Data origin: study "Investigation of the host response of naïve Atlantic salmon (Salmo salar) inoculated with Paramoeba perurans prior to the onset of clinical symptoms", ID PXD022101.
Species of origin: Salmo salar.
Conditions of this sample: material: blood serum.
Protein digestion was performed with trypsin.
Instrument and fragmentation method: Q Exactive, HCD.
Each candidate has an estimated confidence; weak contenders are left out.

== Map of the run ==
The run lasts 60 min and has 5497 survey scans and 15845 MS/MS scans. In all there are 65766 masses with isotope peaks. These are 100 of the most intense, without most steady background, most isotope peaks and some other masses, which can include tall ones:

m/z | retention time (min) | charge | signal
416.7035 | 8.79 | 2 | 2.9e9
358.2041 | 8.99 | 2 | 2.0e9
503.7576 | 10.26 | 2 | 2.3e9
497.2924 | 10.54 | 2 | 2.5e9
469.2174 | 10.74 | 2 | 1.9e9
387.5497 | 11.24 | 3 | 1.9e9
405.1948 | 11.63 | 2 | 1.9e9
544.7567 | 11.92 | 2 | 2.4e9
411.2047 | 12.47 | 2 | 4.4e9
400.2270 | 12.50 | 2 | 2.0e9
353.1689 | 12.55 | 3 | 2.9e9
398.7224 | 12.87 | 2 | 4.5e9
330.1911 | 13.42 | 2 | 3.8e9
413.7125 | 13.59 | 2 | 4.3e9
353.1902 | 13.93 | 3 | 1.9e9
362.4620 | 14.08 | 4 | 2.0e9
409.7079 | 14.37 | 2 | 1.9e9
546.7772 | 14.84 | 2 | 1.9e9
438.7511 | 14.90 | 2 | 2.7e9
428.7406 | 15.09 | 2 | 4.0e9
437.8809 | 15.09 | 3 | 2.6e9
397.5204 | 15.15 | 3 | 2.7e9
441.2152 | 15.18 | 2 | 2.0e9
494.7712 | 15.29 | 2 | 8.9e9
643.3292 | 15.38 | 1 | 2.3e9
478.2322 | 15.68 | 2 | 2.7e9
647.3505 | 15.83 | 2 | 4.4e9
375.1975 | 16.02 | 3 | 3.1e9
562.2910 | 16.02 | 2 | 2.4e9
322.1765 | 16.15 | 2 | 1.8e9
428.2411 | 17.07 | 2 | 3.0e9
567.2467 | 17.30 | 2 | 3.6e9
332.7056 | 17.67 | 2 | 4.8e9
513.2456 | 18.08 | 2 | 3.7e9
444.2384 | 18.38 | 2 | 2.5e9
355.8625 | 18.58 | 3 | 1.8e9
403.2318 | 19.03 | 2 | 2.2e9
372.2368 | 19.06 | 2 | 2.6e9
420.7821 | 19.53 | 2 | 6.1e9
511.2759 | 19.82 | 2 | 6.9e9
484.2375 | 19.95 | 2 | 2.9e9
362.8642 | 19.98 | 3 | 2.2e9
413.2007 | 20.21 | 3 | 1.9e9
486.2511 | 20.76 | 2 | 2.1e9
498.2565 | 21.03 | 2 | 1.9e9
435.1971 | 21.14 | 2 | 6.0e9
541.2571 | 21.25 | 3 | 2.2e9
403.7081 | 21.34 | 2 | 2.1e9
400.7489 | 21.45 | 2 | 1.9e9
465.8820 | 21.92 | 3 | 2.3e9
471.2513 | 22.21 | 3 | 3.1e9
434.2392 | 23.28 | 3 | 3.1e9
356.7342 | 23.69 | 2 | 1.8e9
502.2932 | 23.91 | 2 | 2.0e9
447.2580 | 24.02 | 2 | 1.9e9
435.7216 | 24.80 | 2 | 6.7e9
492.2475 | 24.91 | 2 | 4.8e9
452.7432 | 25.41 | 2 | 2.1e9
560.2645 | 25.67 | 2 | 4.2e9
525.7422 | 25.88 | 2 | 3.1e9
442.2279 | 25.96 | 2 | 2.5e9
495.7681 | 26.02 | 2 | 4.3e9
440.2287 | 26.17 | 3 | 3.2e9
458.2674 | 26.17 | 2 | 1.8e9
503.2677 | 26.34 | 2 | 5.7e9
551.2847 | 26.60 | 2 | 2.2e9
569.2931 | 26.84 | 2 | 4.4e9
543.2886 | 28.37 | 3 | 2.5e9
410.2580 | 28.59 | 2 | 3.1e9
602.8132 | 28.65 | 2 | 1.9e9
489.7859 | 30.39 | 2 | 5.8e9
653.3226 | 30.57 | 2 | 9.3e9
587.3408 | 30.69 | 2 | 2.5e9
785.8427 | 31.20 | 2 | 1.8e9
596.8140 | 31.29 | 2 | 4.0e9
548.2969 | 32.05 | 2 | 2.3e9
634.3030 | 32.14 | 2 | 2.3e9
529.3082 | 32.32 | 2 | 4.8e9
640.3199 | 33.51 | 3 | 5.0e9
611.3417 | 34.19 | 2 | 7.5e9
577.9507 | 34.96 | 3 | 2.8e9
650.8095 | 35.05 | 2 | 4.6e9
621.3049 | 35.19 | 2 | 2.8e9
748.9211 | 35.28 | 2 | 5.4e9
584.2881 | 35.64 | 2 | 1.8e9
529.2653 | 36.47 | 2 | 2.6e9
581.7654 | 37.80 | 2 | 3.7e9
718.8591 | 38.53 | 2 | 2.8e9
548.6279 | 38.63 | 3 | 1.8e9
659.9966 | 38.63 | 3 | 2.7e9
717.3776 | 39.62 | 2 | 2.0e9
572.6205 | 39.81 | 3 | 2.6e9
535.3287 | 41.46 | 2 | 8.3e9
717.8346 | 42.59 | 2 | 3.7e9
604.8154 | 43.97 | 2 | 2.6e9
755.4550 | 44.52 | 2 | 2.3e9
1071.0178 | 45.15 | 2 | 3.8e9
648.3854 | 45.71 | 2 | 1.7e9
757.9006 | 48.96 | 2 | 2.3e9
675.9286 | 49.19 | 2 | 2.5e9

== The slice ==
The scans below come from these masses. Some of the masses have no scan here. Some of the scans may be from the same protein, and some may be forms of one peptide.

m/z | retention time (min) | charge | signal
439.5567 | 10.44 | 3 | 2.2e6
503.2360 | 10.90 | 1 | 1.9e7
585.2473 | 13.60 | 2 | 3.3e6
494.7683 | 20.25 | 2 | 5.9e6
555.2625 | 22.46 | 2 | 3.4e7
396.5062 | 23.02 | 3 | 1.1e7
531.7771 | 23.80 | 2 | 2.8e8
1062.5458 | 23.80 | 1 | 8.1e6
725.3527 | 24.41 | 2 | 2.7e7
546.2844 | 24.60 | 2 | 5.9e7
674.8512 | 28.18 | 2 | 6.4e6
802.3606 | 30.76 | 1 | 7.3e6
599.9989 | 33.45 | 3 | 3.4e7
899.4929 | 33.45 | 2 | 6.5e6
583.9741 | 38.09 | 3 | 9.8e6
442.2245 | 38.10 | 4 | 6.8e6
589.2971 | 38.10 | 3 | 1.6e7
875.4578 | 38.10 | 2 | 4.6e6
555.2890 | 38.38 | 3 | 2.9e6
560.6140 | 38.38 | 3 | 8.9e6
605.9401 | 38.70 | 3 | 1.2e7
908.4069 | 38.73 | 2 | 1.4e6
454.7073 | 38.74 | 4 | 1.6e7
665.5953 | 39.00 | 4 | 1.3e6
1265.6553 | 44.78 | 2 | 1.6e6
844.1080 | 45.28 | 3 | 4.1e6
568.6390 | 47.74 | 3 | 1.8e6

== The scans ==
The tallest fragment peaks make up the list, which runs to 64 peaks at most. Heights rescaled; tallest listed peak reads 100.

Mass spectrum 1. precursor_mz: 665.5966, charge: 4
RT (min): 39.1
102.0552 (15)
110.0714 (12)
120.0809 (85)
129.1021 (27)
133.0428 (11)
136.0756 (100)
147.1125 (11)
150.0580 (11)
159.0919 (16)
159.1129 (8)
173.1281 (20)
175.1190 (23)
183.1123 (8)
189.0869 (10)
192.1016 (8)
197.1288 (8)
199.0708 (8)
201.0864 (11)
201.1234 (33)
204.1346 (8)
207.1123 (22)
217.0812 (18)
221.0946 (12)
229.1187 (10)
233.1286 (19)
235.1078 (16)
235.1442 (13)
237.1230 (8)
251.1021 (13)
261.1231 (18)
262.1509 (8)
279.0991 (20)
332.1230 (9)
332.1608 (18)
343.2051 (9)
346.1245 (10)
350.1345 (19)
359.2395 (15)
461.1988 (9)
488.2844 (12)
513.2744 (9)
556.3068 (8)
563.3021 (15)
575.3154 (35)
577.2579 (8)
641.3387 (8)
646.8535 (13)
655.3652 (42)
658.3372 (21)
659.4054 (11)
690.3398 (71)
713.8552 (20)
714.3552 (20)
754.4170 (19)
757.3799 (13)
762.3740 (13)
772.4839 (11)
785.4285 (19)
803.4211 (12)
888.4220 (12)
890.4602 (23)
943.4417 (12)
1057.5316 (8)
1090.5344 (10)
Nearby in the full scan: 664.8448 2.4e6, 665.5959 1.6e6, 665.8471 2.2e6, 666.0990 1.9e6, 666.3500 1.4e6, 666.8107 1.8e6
Suggested sequence: QRVEQLKQDLAPYAESLDSEALR
Reliability: 99%
Protein: Apolipoprotein A-IV-like (LOC106605691, A0A1S3RXT5)
Annotated peaks:
mz,ion
102.0552,Imm-E
136.0756,Imm-Y
175.1190,y1
332.1608,internal APY
359.2395,y3
488.2844,y4
513.2744,b4
563.3021,b9++
575.3154,y5
641.3387,b5
646.8535,b11-NH3++
655.3652,b11++
690.3398,y6
754.4170,b6
785.4285,b13++
803.4211,y7
890.4602,y8
1090.5344,y10

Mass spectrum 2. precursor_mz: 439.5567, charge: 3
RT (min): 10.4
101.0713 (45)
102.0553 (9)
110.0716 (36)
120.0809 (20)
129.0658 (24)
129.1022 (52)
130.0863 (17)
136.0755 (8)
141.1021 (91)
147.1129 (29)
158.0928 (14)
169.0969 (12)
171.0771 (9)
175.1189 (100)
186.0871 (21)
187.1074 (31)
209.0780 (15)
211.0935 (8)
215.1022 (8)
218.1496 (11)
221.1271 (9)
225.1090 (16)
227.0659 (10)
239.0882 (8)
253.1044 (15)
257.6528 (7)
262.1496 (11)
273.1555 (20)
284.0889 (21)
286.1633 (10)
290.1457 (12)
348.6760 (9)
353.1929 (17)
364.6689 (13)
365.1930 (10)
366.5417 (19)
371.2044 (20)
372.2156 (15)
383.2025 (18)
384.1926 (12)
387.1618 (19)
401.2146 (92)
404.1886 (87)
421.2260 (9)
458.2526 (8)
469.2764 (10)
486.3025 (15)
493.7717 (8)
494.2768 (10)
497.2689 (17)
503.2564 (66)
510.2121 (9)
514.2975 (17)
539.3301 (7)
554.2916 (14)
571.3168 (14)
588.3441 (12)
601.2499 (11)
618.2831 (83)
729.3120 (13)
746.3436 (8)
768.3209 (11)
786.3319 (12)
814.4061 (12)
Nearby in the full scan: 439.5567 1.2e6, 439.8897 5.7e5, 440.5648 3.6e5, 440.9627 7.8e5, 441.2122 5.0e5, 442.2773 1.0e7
Suggested sequence: (+57.02)-KSQLGQDVNDR
Reliability: 65%
Could also be: K(+57.02)SQLGQDVNDR (10%)
Protein: Apolipoprotein A-IV-like (LOC106605691, A0A1S3RXT5), if the peptide is right
Annotated peaks (best match):
mz,ion
101.0713,Imm-Q
158.0928,y1-NH3
175.1189,y1
186.0871,internal GQ
187.1074,internal DV-CO
215.1022,internal DV
257.6528,b4++
273.1555,b2
286.1633,b5++
290.1457,y2
364.6689,y6-H2O++
383.2025,b3-H2O
387.1618,y3-NH3
401.2146,b3
404.1886,y3
486.3025,a4
497.2689,b4-NH3
503.2564,y4
514.2975,b4
554.2916,b5-NH3
571.3168,b5
618.2831,y5
729.3120,y6-NH3
746.3436,y6
786.3319,y7-NH3
814.4061,b7

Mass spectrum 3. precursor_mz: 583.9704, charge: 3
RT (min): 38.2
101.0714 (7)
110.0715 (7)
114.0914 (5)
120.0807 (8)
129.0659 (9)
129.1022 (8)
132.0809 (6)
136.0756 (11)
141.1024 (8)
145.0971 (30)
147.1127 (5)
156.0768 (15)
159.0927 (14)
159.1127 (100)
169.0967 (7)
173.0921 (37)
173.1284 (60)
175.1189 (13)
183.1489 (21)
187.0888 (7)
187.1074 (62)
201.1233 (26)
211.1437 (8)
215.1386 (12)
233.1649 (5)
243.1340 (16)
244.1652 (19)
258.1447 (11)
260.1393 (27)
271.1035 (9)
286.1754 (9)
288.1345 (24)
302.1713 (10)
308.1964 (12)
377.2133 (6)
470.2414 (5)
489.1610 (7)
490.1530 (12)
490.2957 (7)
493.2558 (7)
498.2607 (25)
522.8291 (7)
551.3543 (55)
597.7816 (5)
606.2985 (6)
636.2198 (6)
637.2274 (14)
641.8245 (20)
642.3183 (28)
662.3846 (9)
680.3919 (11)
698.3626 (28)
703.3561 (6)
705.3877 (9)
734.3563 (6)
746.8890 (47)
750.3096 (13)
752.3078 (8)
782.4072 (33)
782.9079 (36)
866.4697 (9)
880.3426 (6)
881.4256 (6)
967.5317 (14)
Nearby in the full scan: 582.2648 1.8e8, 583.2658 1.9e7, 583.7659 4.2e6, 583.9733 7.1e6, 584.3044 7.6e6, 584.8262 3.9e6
Suggested sequence: SVAPLAENLQSQLTTR + a sodium ion in place of a proton (+21.982 Da) (site open)
Reliability: 90%
Protein: Apolipoprotein A-IV-like (LOC106605691, A0A1S3RXT5)
Annotated peaks:
mz,ion
101.0714,Imm-Q
159.1127,a2
169.0967,b2-H2O
175.1189,y1
187.1074,b2
258.1447,b3
377.2133,y3
490.2957,y4
498.2607,y13+++
606.2985,y10++
641.8245,y11++
698.3626,y12++
705.3877,y6
746.8890,y13++
782.4072,y14++
782.9079,y14++ isotope

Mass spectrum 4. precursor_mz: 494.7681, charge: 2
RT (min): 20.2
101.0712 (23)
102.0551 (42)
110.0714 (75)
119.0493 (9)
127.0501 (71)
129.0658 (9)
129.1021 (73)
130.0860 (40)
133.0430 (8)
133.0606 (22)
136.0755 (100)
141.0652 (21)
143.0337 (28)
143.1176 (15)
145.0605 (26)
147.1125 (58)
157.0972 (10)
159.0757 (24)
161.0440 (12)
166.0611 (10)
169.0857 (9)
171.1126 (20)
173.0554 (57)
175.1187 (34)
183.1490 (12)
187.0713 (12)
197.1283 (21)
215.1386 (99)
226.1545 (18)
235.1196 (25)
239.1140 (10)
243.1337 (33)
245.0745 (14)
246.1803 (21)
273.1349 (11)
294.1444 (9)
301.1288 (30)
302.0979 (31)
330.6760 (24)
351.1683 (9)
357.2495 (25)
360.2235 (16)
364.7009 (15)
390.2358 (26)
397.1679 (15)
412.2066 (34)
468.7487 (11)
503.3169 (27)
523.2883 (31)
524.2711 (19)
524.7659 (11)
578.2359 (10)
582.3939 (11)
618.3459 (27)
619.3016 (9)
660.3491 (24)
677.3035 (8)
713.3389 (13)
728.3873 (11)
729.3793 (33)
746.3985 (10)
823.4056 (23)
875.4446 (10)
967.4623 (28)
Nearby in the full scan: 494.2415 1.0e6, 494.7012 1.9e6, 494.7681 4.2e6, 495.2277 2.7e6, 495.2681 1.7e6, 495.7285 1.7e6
Suggested sequence: LEQDLGSVK
Reliability: 99%
Protein: Apolipoprotein A-IV-like (LOC106605691, A0A1S3RXT5)
Annotated peaks:
mz,ion
101.0712,Imm-Q
102.0551,Imm-E
129.1021,y1-H2O
130.0860,y1-NH3
147.1125,y1
215.1386,a2
243.1337,b2
246.1803,y2
364.7009,y7-H2O++
390.2358,y4
503.3169,y5
618.3459,y6
728.3873,y7-H2O
729.3793,y7-NH3
746.3985,y7
875.4446,y8

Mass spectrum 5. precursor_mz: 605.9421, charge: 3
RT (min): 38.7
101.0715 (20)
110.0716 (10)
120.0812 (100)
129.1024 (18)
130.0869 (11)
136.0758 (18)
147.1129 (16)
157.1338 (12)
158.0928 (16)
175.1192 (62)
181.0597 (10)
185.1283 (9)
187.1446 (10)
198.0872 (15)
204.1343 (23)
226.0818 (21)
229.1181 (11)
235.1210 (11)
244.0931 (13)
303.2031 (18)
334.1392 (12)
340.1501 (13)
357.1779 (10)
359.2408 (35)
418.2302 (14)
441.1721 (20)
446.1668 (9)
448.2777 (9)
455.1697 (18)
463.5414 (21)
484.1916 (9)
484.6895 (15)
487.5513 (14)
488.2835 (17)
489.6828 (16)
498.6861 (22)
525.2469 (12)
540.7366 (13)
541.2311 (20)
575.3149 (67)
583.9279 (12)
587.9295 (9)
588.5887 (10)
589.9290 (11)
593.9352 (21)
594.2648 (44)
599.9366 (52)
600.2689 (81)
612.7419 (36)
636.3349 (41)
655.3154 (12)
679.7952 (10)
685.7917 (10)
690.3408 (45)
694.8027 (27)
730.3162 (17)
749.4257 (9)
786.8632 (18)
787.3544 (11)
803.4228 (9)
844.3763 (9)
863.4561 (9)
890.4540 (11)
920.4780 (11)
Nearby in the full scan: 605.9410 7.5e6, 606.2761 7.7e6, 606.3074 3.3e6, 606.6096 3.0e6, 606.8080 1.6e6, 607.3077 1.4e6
Relative to scan 1, this peptide measures about 843.55 Da lighter. The peaks in common include scan 1's y1, y3, y4, y5, y6, y7 and y8.
Suggested sequence: QDLAPYAESLDSEALR with a potassium ion in place of a proton (+37.956 Da) (unlocalised)
Reliability: 90%
Protein: Apolipoprotein A-IV-like (LOC106605691, A0A1S3RXT5)
Annotated peaks:
mz,ion
101.0715,a1
136.0758,Imm-Y
157.1338,internal LA-CO
158.0928,y1-NH3
175.1192,y1
185.1283,internal LA
226.0818,b2-H2O
229.1181,internal DL
244.0931,b2
340.1501,b3-NH3
357.1779,b3
359.2408,y3
488.2835,y4
575.3149,y5
599.9366,prec-H2O+++
600.2689,prec-NH3+++
685.7917,y12-H2O++
690.3408,y6
694.8027,y12++
730.3162,y13++
786.8632,y14++
803.4228,y7
844.3763,y15++
890.4540,y8

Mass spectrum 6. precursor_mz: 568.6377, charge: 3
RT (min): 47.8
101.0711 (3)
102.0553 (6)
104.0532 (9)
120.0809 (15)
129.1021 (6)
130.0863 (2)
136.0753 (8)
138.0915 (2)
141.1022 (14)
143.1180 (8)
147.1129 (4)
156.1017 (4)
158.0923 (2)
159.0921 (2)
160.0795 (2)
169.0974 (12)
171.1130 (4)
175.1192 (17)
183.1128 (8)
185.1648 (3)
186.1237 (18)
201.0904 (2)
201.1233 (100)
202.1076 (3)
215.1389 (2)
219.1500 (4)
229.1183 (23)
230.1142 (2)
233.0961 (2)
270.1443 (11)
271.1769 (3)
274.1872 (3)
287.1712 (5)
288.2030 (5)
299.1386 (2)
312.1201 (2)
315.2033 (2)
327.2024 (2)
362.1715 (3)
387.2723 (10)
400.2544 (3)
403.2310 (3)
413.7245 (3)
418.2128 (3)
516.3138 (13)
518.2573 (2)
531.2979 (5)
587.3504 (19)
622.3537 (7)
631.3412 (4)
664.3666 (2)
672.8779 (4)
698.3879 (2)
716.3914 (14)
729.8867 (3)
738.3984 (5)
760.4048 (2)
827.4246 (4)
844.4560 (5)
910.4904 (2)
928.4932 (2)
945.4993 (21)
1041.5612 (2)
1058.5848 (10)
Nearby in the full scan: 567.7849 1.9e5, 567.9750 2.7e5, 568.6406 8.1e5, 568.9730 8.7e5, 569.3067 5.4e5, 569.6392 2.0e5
Suggested sequence: DLMTK(+57.02)ITQEAEVLR
Reliability: 90%
Protein: Apolipoprotein A-IV-like (LOC106605691, A0A1S3RXT5)
Annotated peaks:
mz,ion
101.0711,Imm-Q
102.0553,Imm-E
104.0532,Imm-M
158.0923,y1-NH3
175.1192,y1
201.1233,a2
215.1389,internal IT
229.1183,b2
230.1142,internal TQ
233.0961,internal MT
271.1769,y2-NH3
287.1712,internal TK(+57.02)
288.2030,y2
387.2723,y3
400.2544,internal TK(+57.02)I
413.7245,y7-H2O++
418.2128,internal MTK(+57.02)
516.3138,y4
531.2979,internal LMTK(+57.02)
587.3504,y5
622.3537,y10++
664.3666,y11-NH3++
672.8779,y11++
698.3879,y6-H2O
716.3914,y6
729.8867,y12-NH3++
738.3984,y12++
827.4246,y7-NH3
844.4560,y7
945.4993,y8
1041.5612,y9-NH3
1058.5848,y9

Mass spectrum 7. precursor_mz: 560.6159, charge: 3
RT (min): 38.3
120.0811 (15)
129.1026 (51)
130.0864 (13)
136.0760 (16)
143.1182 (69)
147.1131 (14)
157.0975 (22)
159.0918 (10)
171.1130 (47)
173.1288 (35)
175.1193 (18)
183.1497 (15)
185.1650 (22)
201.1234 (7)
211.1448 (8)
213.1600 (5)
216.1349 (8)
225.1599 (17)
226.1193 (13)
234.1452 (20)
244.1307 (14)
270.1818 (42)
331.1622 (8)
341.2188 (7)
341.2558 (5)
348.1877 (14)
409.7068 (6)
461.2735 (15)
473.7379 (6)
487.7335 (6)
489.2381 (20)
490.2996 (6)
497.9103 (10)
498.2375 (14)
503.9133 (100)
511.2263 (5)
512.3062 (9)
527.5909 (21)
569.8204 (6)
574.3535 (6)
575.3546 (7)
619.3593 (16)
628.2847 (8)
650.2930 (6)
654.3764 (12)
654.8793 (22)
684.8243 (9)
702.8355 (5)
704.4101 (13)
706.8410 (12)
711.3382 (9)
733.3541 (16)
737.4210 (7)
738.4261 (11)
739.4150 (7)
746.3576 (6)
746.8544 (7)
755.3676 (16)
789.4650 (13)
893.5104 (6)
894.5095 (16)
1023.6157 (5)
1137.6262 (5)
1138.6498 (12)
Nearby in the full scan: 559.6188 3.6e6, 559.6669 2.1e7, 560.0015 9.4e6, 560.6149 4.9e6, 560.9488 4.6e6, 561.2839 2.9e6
Suggested sequence: VAPLAENLQSELTTR with a potassium ion in place of a proton (+37.956 Da); the site is not settled
Reliability: 40%
Protein: Apolipoprotein A-IV-like (LOC106605691, A0A1S3RXT5) (or a close relative), if the peptide is right
Annotated peaks:
mz,ion
143.1182,a2
171.1130,b2
175.1193,y1
490.2996,y4
503.9133,y13+++
527.5909,y14+++
650.2930,y11++
706.8410,y12++
746.3576,y13-H2O++
746.8544,y13-NH3++
755.3676,y13++

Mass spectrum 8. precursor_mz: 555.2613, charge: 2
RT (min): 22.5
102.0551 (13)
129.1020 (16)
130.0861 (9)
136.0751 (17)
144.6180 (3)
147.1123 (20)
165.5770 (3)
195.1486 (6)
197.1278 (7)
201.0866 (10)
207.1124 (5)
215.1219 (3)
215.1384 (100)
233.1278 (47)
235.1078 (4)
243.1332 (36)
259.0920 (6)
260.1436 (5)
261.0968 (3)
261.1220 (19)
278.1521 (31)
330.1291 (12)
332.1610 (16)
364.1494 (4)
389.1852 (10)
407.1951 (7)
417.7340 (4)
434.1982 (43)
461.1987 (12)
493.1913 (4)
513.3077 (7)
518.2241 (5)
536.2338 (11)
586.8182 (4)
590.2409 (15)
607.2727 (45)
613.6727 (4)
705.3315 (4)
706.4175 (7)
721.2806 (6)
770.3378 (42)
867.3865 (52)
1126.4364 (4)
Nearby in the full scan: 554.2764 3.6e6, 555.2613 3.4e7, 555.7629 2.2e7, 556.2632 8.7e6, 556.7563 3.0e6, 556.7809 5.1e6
Suggested sequence: LEPYAEEMK
Reliability: 99%
Protein: a variant or close relative of Apolipoprotein A-IV-like (LOC106605691, A0A1S3RXT5)
Annotated peaks:
mz,ion
102.0551,Imm-E
129.1020,y1-H2O
130.0861,y1-NH3
136.0751,Imm-Y
147.1123,y1
201.0866,internal AE
207.1124,internal YA-CO
215.1384,a2
233.1278,internal PY-CO
235.1078,internal YA
243.1332,b2
259.0920,internal EE
260.1436,y2-H2O
261.1220,internal PY
278.1521,y2
330.1291,internal AEE
332.1610,internal PYA
364.1494,internal YAE
389.1852,y3-H2O
407.1951,y3
434.1982,y7++
461.1987,internal EPYA
493.1913,internal YAEE
518.2241,y4-H2O
536.2338,y4
590.2409,y5-NH3
607.2727,y5
721.2806,internal PYAEEM
770.3378,y6
867.3865,y7

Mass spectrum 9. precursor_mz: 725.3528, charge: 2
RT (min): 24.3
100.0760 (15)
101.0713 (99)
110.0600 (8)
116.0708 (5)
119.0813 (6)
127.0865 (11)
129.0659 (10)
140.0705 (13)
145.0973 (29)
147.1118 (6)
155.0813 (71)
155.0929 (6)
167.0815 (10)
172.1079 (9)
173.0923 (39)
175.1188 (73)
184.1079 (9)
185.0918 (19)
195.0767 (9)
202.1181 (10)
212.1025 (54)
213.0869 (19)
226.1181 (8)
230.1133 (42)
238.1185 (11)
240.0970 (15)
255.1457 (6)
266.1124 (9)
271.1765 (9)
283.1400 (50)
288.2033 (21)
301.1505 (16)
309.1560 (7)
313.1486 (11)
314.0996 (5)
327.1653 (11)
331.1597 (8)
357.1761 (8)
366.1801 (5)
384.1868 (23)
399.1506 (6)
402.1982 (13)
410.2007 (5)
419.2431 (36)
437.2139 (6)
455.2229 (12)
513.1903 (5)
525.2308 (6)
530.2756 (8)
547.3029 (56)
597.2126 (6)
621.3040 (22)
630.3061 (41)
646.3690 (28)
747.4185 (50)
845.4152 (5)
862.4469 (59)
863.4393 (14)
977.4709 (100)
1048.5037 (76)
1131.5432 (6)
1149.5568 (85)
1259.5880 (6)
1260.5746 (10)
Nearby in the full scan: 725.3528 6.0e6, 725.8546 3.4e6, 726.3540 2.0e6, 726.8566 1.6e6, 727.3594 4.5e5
Suggested sequence: ATQTADDTVQMIR
Reliability: 99%
Protein: Apolipoprotein A-IV-like (LOC106605691, A0A1S3RXT5)
Annotated peaks:
mz,ion
101.0713,Imm-Q
145.0973,a2
155.0813,b2-H2O
173.0923,b2
175.1188,y1
202.1181,internal TQ-CO
212.1025,internal TQ-H2O
230.1133,internal TQ
271.1765,y2-NH3
283.1400,b3-H2O
288.2033,y2
301.1505,b3
313.1486,internal TQT-H2O
331.1597,internal TQT
384.1868,b4-H2O
402.1982,b4
419.2431,y3
455.2229,b5-H2O
530.2756,y4-NH3
547.3029,y4
630.3061,y11-H2O++
646.3690,y5
747.4185,y6
845.4152,y7-NH3
862.4469,y7
977.4709,y8
1048.5037,y9
1131.5432,y10-H2O
1149.5568,y10

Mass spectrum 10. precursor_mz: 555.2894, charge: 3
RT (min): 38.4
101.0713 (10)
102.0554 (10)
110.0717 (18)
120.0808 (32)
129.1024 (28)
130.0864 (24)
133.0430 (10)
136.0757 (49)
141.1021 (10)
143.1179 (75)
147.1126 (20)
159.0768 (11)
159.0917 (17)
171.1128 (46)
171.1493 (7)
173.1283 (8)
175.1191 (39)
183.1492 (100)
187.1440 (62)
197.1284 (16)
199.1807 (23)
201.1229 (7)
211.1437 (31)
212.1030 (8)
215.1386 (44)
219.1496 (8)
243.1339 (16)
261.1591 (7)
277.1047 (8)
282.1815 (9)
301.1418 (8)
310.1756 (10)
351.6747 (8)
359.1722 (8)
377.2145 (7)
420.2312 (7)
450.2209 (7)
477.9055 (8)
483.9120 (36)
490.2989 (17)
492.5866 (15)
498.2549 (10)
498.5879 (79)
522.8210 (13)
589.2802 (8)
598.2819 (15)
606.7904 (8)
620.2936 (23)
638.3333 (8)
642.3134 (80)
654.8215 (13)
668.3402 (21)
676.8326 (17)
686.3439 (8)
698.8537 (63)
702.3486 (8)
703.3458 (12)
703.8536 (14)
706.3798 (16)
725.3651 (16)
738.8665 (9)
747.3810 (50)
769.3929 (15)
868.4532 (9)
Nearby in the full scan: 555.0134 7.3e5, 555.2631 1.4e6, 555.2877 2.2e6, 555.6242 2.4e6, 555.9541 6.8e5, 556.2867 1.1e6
Suggested sequence: VAPLAENLQSELTTR with a sodium ion in place of a proton (+21.982 Da); the site is not settled
Reliability: 90%
Protein: Apolipoprotein A-IV-like (LOC106605691, A0A1S3RXT5) (or a close relative)
Annotated peaks:
mz,ion
101.0713,Imm-Q
102.0554,Imm-E
143.1179,a2
171.1128,b2
175.1191,y1
282.1815,internal APL
310.1756,y5++
377.2145,y3
490.2989,y4
498.5879,y13+++
598.2819,y10-NH3++
606.7904,y10++
642.3134,y11++
698.8537,y12++
706.3798,y6
738.8665,y13-NH3++
747.3810,y13++

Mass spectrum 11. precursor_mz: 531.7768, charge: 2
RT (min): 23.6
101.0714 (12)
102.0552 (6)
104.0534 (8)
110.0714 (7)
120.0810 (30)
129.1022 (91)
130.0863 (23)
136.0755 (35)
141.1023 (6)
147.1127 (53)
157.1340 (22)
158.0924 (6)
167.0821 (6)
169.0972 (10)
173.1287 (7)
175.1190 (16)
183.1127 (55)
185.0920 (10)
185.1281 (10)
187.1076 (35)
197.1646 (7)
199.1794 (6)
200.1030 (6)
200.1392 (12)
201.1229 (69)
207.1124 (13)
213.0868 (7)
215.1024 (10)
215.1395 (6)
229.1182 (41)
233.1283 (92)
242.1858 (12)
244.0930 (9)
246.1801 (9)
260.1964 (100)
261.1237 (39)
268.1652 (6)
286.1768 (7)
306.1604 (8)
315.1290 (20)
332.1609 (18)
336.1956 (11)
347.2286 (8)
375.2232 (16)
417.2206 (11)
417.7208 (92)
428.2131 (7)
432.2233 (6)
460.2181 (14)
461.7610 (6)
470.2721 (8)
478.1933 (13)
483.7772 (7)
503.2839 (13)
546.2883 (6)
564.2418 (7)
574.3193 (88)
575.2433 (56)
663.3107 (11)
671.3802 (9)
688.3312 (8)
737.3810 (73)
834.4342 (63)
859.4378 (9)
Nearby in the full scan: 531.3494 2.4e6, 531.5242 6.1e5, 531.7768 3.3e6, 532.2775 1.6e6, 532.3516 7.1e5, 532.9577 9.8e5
Suggested sequence: LDPYAQDLK
Reliability: 99%
Protein: Apolipoprotein A-IV-like (LOC106605691, A0A1S3RXT5)
Annotated peaks:
mz,ion
101.0714,Imm-Q
129.1022,y1-H2O
130.0863,y1-NH3
136.0755,Imm-Y
147.1127,y1
185.0920,internal DP-CO
200.1030,internal AQ
201.1229,a2
213.0868,internal DP
229.1182,b2
233.1283,internal PY-CO
242.1858,y2-H2O
244.0930,internal QD
260.1964,y2
261.1237,internal PY
315.1290,internal AQD
332.1609,internal PYA
375.2232,y3
417.7208,y7++
428.2131,internal AQDL
460.2181,internal PYAQ
478.1933,internal YAQD
503.2839,y4
574.3193,y5
575.2433,internal PYAQD
688.3312,b6
737.3810,y6
834.4342,y7

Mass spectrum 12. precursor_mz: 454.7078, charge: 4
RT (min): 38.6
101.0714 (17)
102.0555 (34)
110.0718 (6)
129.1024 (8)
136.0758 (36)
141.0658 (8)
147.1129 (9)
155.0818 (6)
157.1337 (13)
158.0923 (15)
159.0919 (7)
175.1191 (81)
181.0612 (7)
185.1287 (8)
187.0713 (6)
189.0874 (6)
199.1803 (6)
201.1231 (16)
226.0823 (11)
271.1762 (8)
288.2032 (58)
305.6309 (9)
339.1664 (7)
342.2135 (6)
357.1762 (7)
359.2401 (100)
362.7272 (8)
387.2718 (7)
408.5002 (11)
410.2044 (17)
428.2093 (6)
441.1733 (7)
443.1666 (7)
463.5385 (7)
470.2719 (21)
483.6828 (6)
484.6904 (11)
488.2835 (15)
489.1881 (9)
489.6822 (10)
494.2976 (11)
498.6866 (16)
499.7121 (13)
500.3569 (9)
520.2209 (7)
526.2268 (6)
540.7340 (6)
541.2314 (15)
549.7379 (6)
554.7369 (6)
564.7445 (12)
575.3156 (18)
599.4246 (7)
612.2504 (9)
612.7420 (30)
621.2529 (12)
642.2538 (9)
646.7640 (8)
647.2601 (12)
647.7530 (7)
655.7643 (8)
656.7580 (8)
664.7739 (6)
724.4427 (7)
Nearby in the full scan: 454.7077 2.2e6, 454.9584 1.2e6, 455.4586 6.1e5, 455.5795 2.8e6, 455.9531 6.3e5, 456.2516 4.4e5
The same neutral mass as scan 5, in a different charge state and at about the same time. A modification may sit on another residue here, which would move the fragments between the two sites. Recurring here: that scan's b3, y1, y3, y4 and y5.
Suggested sequence: QDLAPYAESLDSEALR with a calcium ion in place of two protons (+37.947 Da); the site is not settled
Reliability: 90%
Protein: Apolipoprotein A-IV-like (LOC106605691, A0A1S3RXT5)
Annotated peaks:
mz,ion
101.0714,a1
102.0555,Imm-E
136.0758,Imm-Y
157.1337,internal LA-CO
158.0923,y1-NH3
175.1191,y1
185.1287,internal LA
201.1231,internal SL
226.0823,b2-H2O
271.1762,y2-NH3
288.2032,y2
339.1664,b3-H2O
342.2135,y3-NH3
357.1762,b3
359.2401,y3
410.2044,b4-H2O
428.2093,b4
470.2719,y4-H2O
488.2835,y4
520.2209,y9-H2O++
564.7445,y10++
575.3156,y5

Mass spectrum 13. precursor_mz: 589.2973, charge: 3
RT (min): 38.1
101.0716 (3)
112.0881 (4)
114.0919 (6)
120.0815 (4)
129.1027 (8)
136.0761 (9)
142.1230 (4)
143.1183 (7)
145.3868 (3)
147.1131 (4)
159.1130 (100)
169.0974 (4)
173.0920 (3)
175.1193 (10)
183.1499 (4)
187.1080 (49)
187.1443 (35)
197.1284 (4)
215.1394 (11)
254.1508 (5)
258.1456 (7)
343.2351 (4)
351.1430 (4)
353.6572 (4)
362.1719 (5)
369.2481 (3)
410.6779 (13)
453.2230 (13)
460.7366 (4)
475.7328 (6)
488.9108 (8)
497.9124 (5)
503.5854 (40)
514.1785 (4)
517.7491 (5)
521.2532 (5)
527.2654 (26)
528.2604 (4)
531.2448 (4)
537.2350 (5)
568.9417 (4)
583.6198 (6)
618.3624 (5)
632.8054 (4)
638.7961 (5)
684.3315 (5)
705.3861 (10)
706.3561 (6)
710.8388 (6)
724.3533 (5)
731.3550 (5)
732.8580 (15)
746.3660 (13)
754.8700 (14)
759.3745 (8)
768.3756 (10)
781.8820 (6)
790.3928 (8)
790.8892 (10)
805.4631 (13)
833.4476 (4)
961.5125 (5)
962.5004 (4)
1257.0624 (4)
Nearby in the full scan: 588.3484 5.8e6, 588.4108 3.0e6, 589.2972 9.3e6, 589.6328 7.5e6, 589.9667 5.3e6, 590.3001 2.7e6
Suggested sequence: SVAPLAENLQSQLTTR with a calcium ion in place of two protons (+37.947 Da); the site is not settled
Reliability: 40%
Protein: Apolipoprotein A-IV-like (LOC106605691, A0A1S3RXT5), if the peptide is right
Annotated peaks:
mz,ion
101.0716,Imm-Q
112.0881,Imm-R-NH3
159.1130,a2
169.0974,b2-H2O
175.1193,y1
187.1080,b2
258.1456,b3
503.5854,y13+++
527.2654,y14+++
583.6198,prec-NH3+++
618.3624,y5
705.3861,y6
706.3561,y12++
746.3660,y13-NH3++
754.8700,y13++
781.8820,y14-NH3++
790.3928,y14++
790.8892,y14++ isotope
833.4476,y7

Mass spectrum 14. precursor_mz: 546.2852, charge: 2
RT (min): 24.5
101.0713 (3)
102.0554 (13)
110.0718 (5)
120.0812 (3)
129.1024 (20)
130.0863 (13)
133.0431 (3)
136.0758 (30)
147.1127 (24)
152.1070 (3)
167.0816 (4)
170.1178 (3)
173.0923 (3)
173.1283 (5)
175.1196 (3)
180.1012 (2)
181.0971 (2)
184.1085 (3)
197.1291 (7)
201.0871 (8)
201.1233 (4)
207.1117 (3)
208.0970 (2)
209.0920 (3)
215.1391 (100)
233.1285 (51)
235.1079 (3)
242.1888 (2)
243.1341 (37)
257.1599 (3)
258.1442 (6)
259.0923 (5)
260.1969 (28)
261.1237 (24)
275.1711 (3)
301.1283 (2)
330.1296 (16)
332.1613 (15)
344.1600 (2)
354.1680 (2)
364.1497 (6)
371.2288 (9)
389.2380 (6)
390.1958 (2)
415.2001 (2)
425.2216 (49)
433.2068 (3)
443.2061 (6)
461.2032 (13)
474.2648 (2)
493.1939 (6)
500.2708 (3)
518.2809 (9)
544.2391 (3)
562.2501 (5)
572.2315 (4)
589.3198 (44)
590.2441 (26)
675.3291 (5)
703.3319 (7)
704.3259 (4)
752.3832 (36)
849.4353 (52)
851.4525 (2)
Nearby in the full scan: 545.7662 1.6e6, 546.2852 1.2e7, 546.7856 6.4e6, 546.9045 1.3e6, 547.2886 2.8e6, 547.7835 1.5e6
Suggested sequence: LEPYAEEIK
Reliability: 99%
Protein: Apolipoprotein A-IV-like (LOC106605691, A0A1S3RXT5)
Annotated peaks:
mz,ion
102.0554,Imm-E
129.1024,y1-H2O
130.0863,y1-NH3
136.0758,Imm-Y
147.1127,y1
173.0923,internal AE-CO
201.0871,internal AE
207.1117,internal YA-CO
215.1391,a2
233.1285,internal PY-CO
235.1079,internal YA
242.1888,y2-H2O
243.1341,b2
259.0923,internal EE
260.1969,y2
261.1237,internal PY
330.1296,internal AEE
332.1613,internal PYA
364.1497,internal YAE
371.2288,y3-H2O
389.2380,y3
425.2216,y7++
461.2032,internal EPYA
493.1939,internal YAEE
500.2708,y4-H2O
518.2809,y4
589.3198,y5
590.2441,internal PYAEE
703.3319,b6
752.3832,y6
849.4353,y7

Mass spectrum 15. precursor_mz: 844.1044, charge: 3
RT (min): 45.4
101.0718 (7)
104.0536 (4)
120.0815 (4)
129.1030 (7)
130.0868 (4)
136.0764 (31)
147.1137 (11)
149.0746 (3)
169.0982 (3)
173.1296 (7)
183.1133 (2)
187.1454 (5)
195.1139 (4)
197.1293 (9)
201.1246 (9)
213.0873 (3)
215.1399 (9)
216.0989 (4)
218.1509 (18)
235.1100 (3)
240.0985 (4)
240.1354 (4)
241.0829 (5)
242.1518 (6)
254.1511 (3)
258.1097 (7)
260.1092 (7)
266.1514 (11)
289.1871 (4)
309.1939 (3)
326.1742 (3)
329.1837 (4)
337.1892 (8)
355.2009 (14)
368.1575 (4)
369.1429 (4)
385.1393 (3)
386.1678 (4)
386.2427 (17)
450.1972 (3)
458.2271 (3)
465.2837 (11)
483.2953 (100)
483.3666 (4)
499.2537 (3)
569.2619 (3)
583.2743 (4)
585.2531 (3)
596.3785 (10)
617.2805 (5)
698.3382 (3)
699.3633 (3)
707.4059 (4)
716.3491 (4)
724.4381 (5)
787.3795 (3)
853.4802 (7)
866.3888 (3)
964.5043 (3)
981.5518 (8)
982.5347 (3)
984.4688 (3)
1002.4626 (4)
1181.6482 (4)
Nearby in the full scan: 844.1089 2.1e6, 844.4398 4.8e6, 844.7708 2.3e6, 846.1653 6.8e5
Suggested sequence: ITESADVASQYAISLQEQLPPAAK
Reliability: 50%
Could also be: ITESADVASQYAISIQEQLPPAAK (50%)
Protein: Apolipoprotein A-IV-like (LOC106605691, A0A1S3RXT5)
Annotated peaks (best match):
mz,ion
101.0718,Imm-Q
129.1030,y1-H2O
130.0868,y1-NH3
136.0764,Imm-Y
147.1137,y1
169.0982,internal PA
187.1454,a2
195.1139,internal PP
197.1293,b2-H2O
201.1246,y2-NH3
215.1399,b2
216.0989,internal SQ
218.1509,y2
235.1100,internal YA
240.0985,internal QE-H2O
240.1354,internal PAA
242.1518,y5++
258.1097,internal QE
266.1514,internal PPA
289.1871,y3
326.1742,b3-H2O
329.1837,internal SLQ
337.1892,internal PPAA
368.1575,internal QEQ-H2O
386.1678,internal QEQ
386.2427,y4
450.1972,internal ASQY
458.2271,internal SLQE
483.2953,y5
499.2537,internal LQEQ
596.3785,y6
617.2805,b6
698.3382,b7-H2O
707.4059,y7-NH3
716.3491,b7
724.4381,y7
787.3795,b8
853.4802,y8
964.5043,y9-NH3
981.5518,y9
984.4688,b10-H2O
1181.6482,y11

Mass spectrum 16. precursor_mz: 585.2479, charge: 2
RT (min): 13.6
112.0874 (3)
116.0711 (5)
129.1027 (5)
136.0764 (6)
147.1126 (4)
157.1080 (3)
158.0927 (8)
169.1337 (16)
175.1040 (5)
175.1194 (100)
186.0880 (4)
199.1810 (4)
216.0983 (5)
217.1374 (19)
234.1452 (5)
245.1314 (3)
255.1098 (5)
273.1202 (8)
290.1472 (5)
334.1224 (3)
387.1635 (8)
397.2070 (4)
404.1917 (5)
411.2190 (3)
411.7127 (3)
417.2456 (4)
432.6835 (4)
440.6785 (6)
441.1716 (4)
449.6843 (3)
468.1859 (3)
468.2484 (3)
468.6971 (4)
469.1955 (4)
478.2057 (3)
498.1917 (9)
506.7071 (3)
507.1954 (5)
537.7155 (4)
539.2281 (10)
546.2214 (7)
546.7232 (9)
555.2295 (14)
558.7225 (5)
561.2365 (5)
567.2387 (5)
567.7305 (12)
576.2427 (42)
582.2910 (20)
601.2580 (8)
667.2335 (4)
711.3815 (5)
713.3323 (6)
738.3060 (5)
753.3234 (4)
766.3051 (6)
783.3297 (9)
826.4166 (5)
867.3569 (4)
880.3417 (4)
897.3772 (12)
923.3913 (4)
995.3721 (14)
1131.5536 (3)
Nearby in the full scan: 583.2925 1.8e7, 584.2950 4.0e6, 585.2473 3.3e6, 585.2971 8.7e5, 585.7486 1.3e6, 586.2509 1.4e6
Suggested sequence: SQLGQDVNDR plus a calcium ion in place of two protons (+37.947 Da), site not determined
Reliability: 80%
Could also be: SQGLQDVNDR + a calcium ion in place of two protons (+37.947 Da) (site open) (10%)
Protein: Apolipoprotein A-IV-like (LOC106605691, A0A1S3RXT5), if the peptide is right
Annotated peaks (best match):
mz,ion
112.0874,Imm-R-NH3
157.1080,y1-H2O
158.0927,y1-NH3
175.1194,y1
186.0880,internal GQ
216.0983,b2
273.1202,y2-NH3
290.1472,y2
387.1635,y3-NH3
404.1917,y3
468.6971,y8-H2O++
469.1955,y8-NH3++
576.2427,prec-H2O++
667.2335,b6
738.3060,a7
766.3051,b7
880.3417,b8
995.3721,b9

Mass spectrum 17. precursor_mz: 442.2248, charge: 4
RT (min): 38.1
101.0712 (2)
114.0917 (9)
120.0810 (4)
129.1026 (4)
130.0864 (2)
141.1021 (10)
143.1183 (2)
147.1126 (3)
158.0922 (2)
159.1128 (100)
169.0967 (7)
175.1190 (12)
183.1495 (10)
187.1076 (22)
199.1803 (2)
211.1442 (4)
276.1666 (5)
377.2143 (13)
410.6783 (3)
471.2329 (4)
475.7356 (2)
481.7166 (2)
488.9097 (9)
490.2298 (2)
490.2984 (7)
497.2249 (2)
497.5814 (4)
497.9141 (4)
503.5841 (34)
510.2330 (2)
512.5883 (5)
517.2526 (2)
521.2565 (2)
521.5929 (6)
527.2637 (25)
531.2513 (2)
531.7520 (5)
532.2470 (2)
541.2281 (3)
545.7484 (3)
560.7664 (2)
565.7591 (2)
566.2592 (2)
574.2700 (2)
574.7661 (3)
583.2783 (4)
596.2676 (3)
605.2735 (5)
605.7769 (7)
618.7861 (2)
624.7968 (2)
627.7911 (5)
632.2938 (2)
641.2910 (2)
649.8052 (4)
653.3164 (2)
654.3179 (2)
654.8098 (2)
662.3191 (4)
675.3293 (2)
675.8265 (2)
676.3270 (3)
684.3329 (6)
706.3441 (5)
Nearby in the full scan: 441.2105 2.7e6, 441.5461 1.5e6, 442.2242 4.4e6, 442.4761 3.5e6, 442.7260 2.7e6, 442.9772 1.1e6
Suggested sequence: SVAPLAENLQSQLTTR + a calcium ion in place of two protons (+37.947 Da) (site open)
Reliability: 40%
Protein: Apolipoprotein A-IV-like (LOC106605691, A0A1S3RXT5), if the peptide is right
Annotated peaks:
mz,ion
101.0712,Imm-Q
158.0922,y1-NH3
159.1128,a2
169.0967,b2-H2O
175.1190,y1
183.1495,internal PL-CO
187.1076,b2
211.1442,internal PL
276.1666,y2
377.2143,y3
490.2984,y4
605.7769,y10-NH3++
641.2910,y11-NH3++
649.8052,y11++
706.3441,y12++

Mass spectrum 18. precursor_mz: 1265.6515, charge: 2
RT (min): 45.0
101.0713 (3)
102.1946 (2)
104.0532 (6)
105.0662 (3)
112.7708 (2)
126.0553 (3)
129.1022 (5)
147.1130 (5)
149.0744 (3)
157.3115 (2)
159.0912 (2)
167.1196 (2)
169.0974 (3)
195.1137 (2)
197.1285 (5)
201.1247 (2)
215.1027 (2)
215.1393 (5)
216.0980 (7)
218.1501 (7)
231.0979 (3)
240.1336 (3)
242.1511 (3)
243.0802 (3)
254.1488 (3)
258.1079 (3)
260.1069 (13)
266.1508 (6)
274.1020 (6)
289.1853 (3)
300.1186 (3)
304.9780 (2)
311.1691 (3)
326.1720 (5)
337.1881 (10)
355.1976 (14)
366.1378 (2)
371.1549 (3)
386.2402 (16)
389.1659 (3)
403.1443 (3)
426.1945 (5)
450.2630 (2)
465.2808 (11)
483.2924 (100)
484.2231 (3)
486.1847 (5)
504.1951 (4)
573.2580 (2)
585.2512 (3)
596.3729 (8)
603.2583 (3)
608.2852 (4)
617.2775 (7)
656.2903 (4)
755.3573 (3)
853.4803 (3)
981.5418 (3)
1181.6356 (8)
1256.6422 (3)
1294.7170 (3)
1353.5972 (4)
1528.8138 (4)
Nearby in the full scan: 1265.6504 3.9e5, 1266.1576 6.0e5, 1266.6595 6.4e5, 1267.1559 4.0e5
Suggested sequence: ITESADVASQYAISLQEQLPPAAK
Reliability: 50%
Could also be: ITESADVASQYAISIQEQLPPAAK (50%)
Protein: Apolipoprotein A-IV-like (LOC106605691, A0A1S3RXT5)
Annotated peaks (best match):
mz,ion
101.0713,Imm-Q
129.1022,y1-H2O
147.1130,y1
167.1196,internal PP-CO
169.0974,internal PA
195.1137,internal PP
197.1285,b2-H2O
201.1247,y2-NH3
215.1027,internal DV
215.1393,b2
216.0980,internal SQ
218.1501,y2
231.0979,internal TE
240.1336,internal PAA
242.1511,internal LQ
258.1079,internal QE
266.1508,internal PPA
274.1020,internal SAD
289.1853,y3
326.1720,b3-H2O
337.1881,internal PPAA
386.2402,y4
389.1659,internal TESA
403.1443,internal ESAD
483.2924,y5
596.3729,y6
617.2775,b6
853.4803,y8
981.5418,y9
1181.6356,y11
1256.6422,prec-H2O++
1294.7170,y12
1528.8138,y14

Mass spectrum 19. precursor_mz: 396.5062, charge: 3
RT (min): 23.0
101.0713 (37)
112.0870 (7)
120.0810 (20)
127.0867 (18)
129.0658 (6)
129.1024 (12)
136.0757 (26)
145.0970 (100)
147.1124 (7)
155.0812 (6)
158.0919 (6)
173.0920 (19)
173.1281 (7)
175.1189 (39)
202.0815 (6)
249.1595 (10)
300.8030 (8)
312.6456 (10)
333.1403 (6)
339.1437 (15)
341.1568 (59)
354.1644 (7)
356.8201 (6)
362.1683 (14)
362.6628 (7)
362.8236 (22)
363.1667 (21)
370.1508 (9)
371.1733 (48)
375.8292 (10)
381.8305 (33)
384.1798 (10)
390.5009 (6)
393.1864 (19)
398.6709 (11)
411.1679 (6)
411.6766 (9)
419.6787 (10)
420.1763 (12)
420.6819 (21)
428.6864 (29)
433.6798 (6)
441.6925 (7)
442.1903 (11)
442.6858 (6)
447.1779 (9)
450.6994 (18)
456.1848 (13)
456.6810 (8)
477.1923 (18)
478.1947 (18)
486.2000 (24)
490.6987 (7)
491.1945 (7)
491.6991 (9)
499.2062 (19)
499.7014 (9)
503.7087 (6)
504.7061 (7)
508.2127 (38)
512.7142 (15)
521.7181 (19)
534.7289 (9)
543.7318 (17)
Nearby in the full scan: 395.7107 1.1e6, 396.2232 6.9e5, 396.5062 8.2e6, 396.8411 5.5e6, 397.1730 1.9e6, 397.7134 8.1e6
Suggested sequence: TADDTVQMIR with a calcium ion in place of two protons (+37.947 Da); the site is not settled
Reliability: 25%
Protein: Apolipoprotein A-IV-like (LOC106605691, A0A1S3RXT5), if the peptide is right
Annotated peaks:
mz,ion
101.0713,Imm-Q
112.0870,Imm-R-NH3
145.0970,a2
155.0812,b2-H2O
158.0919,y1-NH3
173.0920,b2
175.1189,y1
300.8030,y7+++
339.1437,y8+++
362.8236,y9+++
390.5009,prec-H2O+++
441.6925,y7-H2O++
442.1903,y7-NH3++
450.6994,y7++
499.2062,y8-H2O++
499.7014,y8-NH3++
508.2127,y8++
534.7289,y9-H2O++
543.7318,y9++

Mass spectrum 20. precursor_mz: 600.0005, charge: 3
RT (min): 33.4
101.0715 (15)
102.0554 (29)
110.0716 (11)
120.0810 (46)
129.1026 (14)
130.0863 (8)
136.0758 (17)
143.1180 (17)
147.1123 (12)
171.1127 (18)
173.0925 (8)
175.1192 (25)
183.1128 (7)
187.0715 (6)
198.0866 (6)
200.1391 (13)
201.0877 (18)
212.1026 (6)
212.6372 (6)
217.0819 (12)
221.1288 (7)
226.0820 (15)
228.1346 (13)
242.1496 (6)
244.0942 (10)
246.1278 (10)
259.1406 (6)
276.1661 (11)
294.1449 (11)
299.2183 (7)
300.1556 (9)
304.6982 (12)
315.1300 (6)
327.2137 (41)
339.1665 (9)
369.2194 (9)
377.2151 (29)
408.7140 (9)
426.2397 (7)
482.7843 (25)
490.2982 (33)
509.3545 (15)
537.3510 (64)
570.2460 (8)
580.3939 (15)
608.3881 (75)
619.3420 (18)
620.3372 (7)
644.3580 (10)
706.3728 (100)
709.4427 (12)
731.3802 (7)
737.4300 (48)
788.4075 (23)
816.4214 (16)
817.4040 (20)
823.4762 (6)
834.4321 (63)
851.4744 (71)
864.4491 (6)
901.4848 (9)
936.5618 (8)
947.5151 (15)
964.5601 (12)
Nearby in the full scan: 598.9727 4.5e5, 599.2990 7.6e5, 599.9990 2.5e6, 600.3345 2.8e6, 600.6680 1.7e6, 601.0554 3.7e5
Relative to scan 10, the neutral mass is about 134.13 Da heavier. The peaks in common include scan 10's y1, y3, y4 and y6.
Suggested sequence: RVAPLAENLQSELTTR
Reliability: 99%
Protein: a variant or close relative of Apolipoprotein A-IV-like (LOC106605691, A0A1S3RXT5)
Annotated peaks:
mz,ion
101.0715,Imm-Q
102.0554,Imm-E
120.0810,b2-NH3++
143.1180,internal VA-CO
171.1127,internal VA
173.0925,internal AE-CO
175.1192,y1
200.1391,internal NL-CO
201.0877,internal AE
212.6372,b4++
217.0819,internal SE
226.0820,internal EN-H2O
228.1346,internal NL
242.1496,internal LQ
244.0942,internal EN
259.1406,y2-NH3
276.1661,y2
299.2183,a3
304.6982,b6++
315.1300,internal AEN
327.2137,b3
369.2194,b7++
377.2151,y3
408.7140,y7-H2O++
426.2397,b8++
482.7843,b9++
490.2982,y4
509.3545,a5
537.3510,b5
580.3939,a6
608.3881,b6
619.3420,y5
706.3728,y6
737.4300,b7
816.4214,y7-H2O
817.4040,y7-NH3
823.4762,a8
834.4321,y7
851.4744,b8
936.5618,a9
947.5151,y8
964.5601,b9

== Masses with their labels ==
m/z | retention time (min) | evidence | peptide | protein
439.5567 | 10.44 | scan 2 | (+57.02)-KSQLGQDVNDR (uncertain) | Apolipoprotein A-IV-like (A0A1S3RXT5), if the peptide is right
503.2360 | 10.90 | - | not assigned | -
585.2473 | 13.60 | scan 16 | SQLGQDVNDR with a calcium ion in place of two protons (+37.947 Da) (unlocalised) (uncertain) | Apolipoprotein A-IV-like (A0A1S3RXT5), if the peptide is right
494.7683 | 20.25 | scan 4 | LEQDLGSVK | Apolipoprotein A-IV-like (A0A1S3RXT5)
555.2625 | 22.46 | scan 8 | LEPYAEEMK | a variant or close relative of Apolipoprotein A-IV-like (A0A1S3RXT5)
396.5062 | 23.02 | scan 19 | TADDTVQMIR, carrying a calcium ion in place of two protons (+37.947 Da) at an undetermined site (only a guess) | Apolipoprotein A-IV-like (A0A1S3RXT5), if the peptide is right
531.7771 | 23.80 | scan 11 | LDPYAQDLK | Apolipoprotein A-IV-like (A0A1S3RXT5)
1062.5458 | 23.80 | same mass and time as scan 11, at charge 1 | LDPYAQDLK | Apolipoprotein A-IV-like (A0A1S3RXT5)
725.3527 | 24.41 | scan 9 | ATQTADDTVQMIR | Apolipoprotein A-IV-like (A0A1S3RXT5)
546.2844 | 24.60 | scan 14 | LEPYAEEIK | Apolipoprotein A-IV-like (A0A1S3RXT5)
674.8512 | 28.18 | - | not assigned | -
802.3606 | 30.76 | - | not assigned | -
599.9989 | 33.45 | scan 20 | RVAPLAENLQSELTTR | a variant or close relative of Apolipoprotein A-IV-like (A0A1S3RXT5)
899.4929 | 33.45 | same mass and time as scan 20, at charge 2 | RVAPLAENLQSELTTR | a variant or close relative of Apolipoprotein A-IV-like (A0A1S3RXT5)
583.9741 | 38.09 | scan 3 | SVAPLAENLQSQLTTR, carrying a sodium ion in place of a proton (+21.982 Da) at an undetermined site | Apolipoprotein A-IV-like (A0A1S3RXT5)
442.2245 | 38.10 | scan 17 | SVAPLAENLQSQLTTR, carrying a calcium ion in place of two protons (+37.947 Da) at an undetermined site (only a guess) | Apolipoprotein A-IV-like (A0A1S3RXT5), if the peptide is right
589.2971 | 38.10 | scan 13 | SVAPLAENLQSQLTTR with a calcium ion in place of two protons (+37.947 Da); the site is not settled (only a guess) | Apolipoprotein A-IV-like (A0A1S3RXT5), if the peptide is right
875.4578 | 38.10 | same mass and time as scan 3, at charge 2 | SVAPLAENLQSQLTTR plus a sodium ion in place of a proton (+21.982 Da), site not determined | Apolipoprotein A-IV-like (A0A1S3RXT5)
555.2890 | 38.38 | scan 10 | VAPLAENLQSELTTR, carrying a sodium ion in place of a proton (+21.982 Da) at an undetermined site | Apolipoprotein A-IV-like (A0A1S3RXT5) (or a close relative)
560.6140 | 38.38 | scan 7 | VAPLAENLQSELTTR with a potassium ion in place of a proton (+37.956 Da); the site is not settled (only a guess) | Apolipoprotein A-IV-like (A0A1S3RXT5) (or a close relative), if the peptide is right
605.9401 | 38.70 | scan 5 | QDLAPYAESLDSEALR, carrying a potassium ion in place of a proton (+37.956 Da) at an undetermined site | Apolipoprotein A-IV-like (A0A1S3RXT5)
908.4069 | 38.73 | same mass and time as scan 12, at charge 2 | QDLAPYAESLDSEALR plus a calcium ion in place of two protons (+37.947 Da), site not determined | Apolipoprotein A-IV-like (A0A1S3RXT5)
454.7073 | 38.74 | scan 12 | QDLAPYAESLDSEALR with a calcium ion in place of two protons (+37.947 Da) (unlocalised) | Apolipoprotein A-IV-like (A0A1S3RXT5)
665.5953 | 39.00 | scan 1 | QRVEQLKQDLAPYAESLDSEALR | Apolipoprotein A-IV-like (A0A1S3RXT5)
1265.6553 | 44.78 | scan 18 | ITESADVASQYAISLQEQLPPAAK (I or L uncertain) | Apolipoprotein A-IV-like (A0A1S3RXT5)
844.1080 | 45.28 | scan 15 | ITESADVASQYAISLQEQLPPAAK (I or L uncertain) | Apolipoprotein A-IV-like (A0A1S3RXT5)
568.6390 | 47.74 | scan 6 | DLMTK(+57.02)ITQEAEVLR | Apolipoprotein A-IV-like (A0A1S3RXT5)

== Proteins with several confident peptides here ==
- Scans 1, 3, 4, 5, 6, 8, 9, 10, 11, 12, 14, 15, 18 and 20: 12 peptides of Apolipoprotein A-IV-like (LOC106605691, A0A1S3RXT5) or of its close relatives. Scans 2, 7, 13, 16, 17 and 19 may belong here too.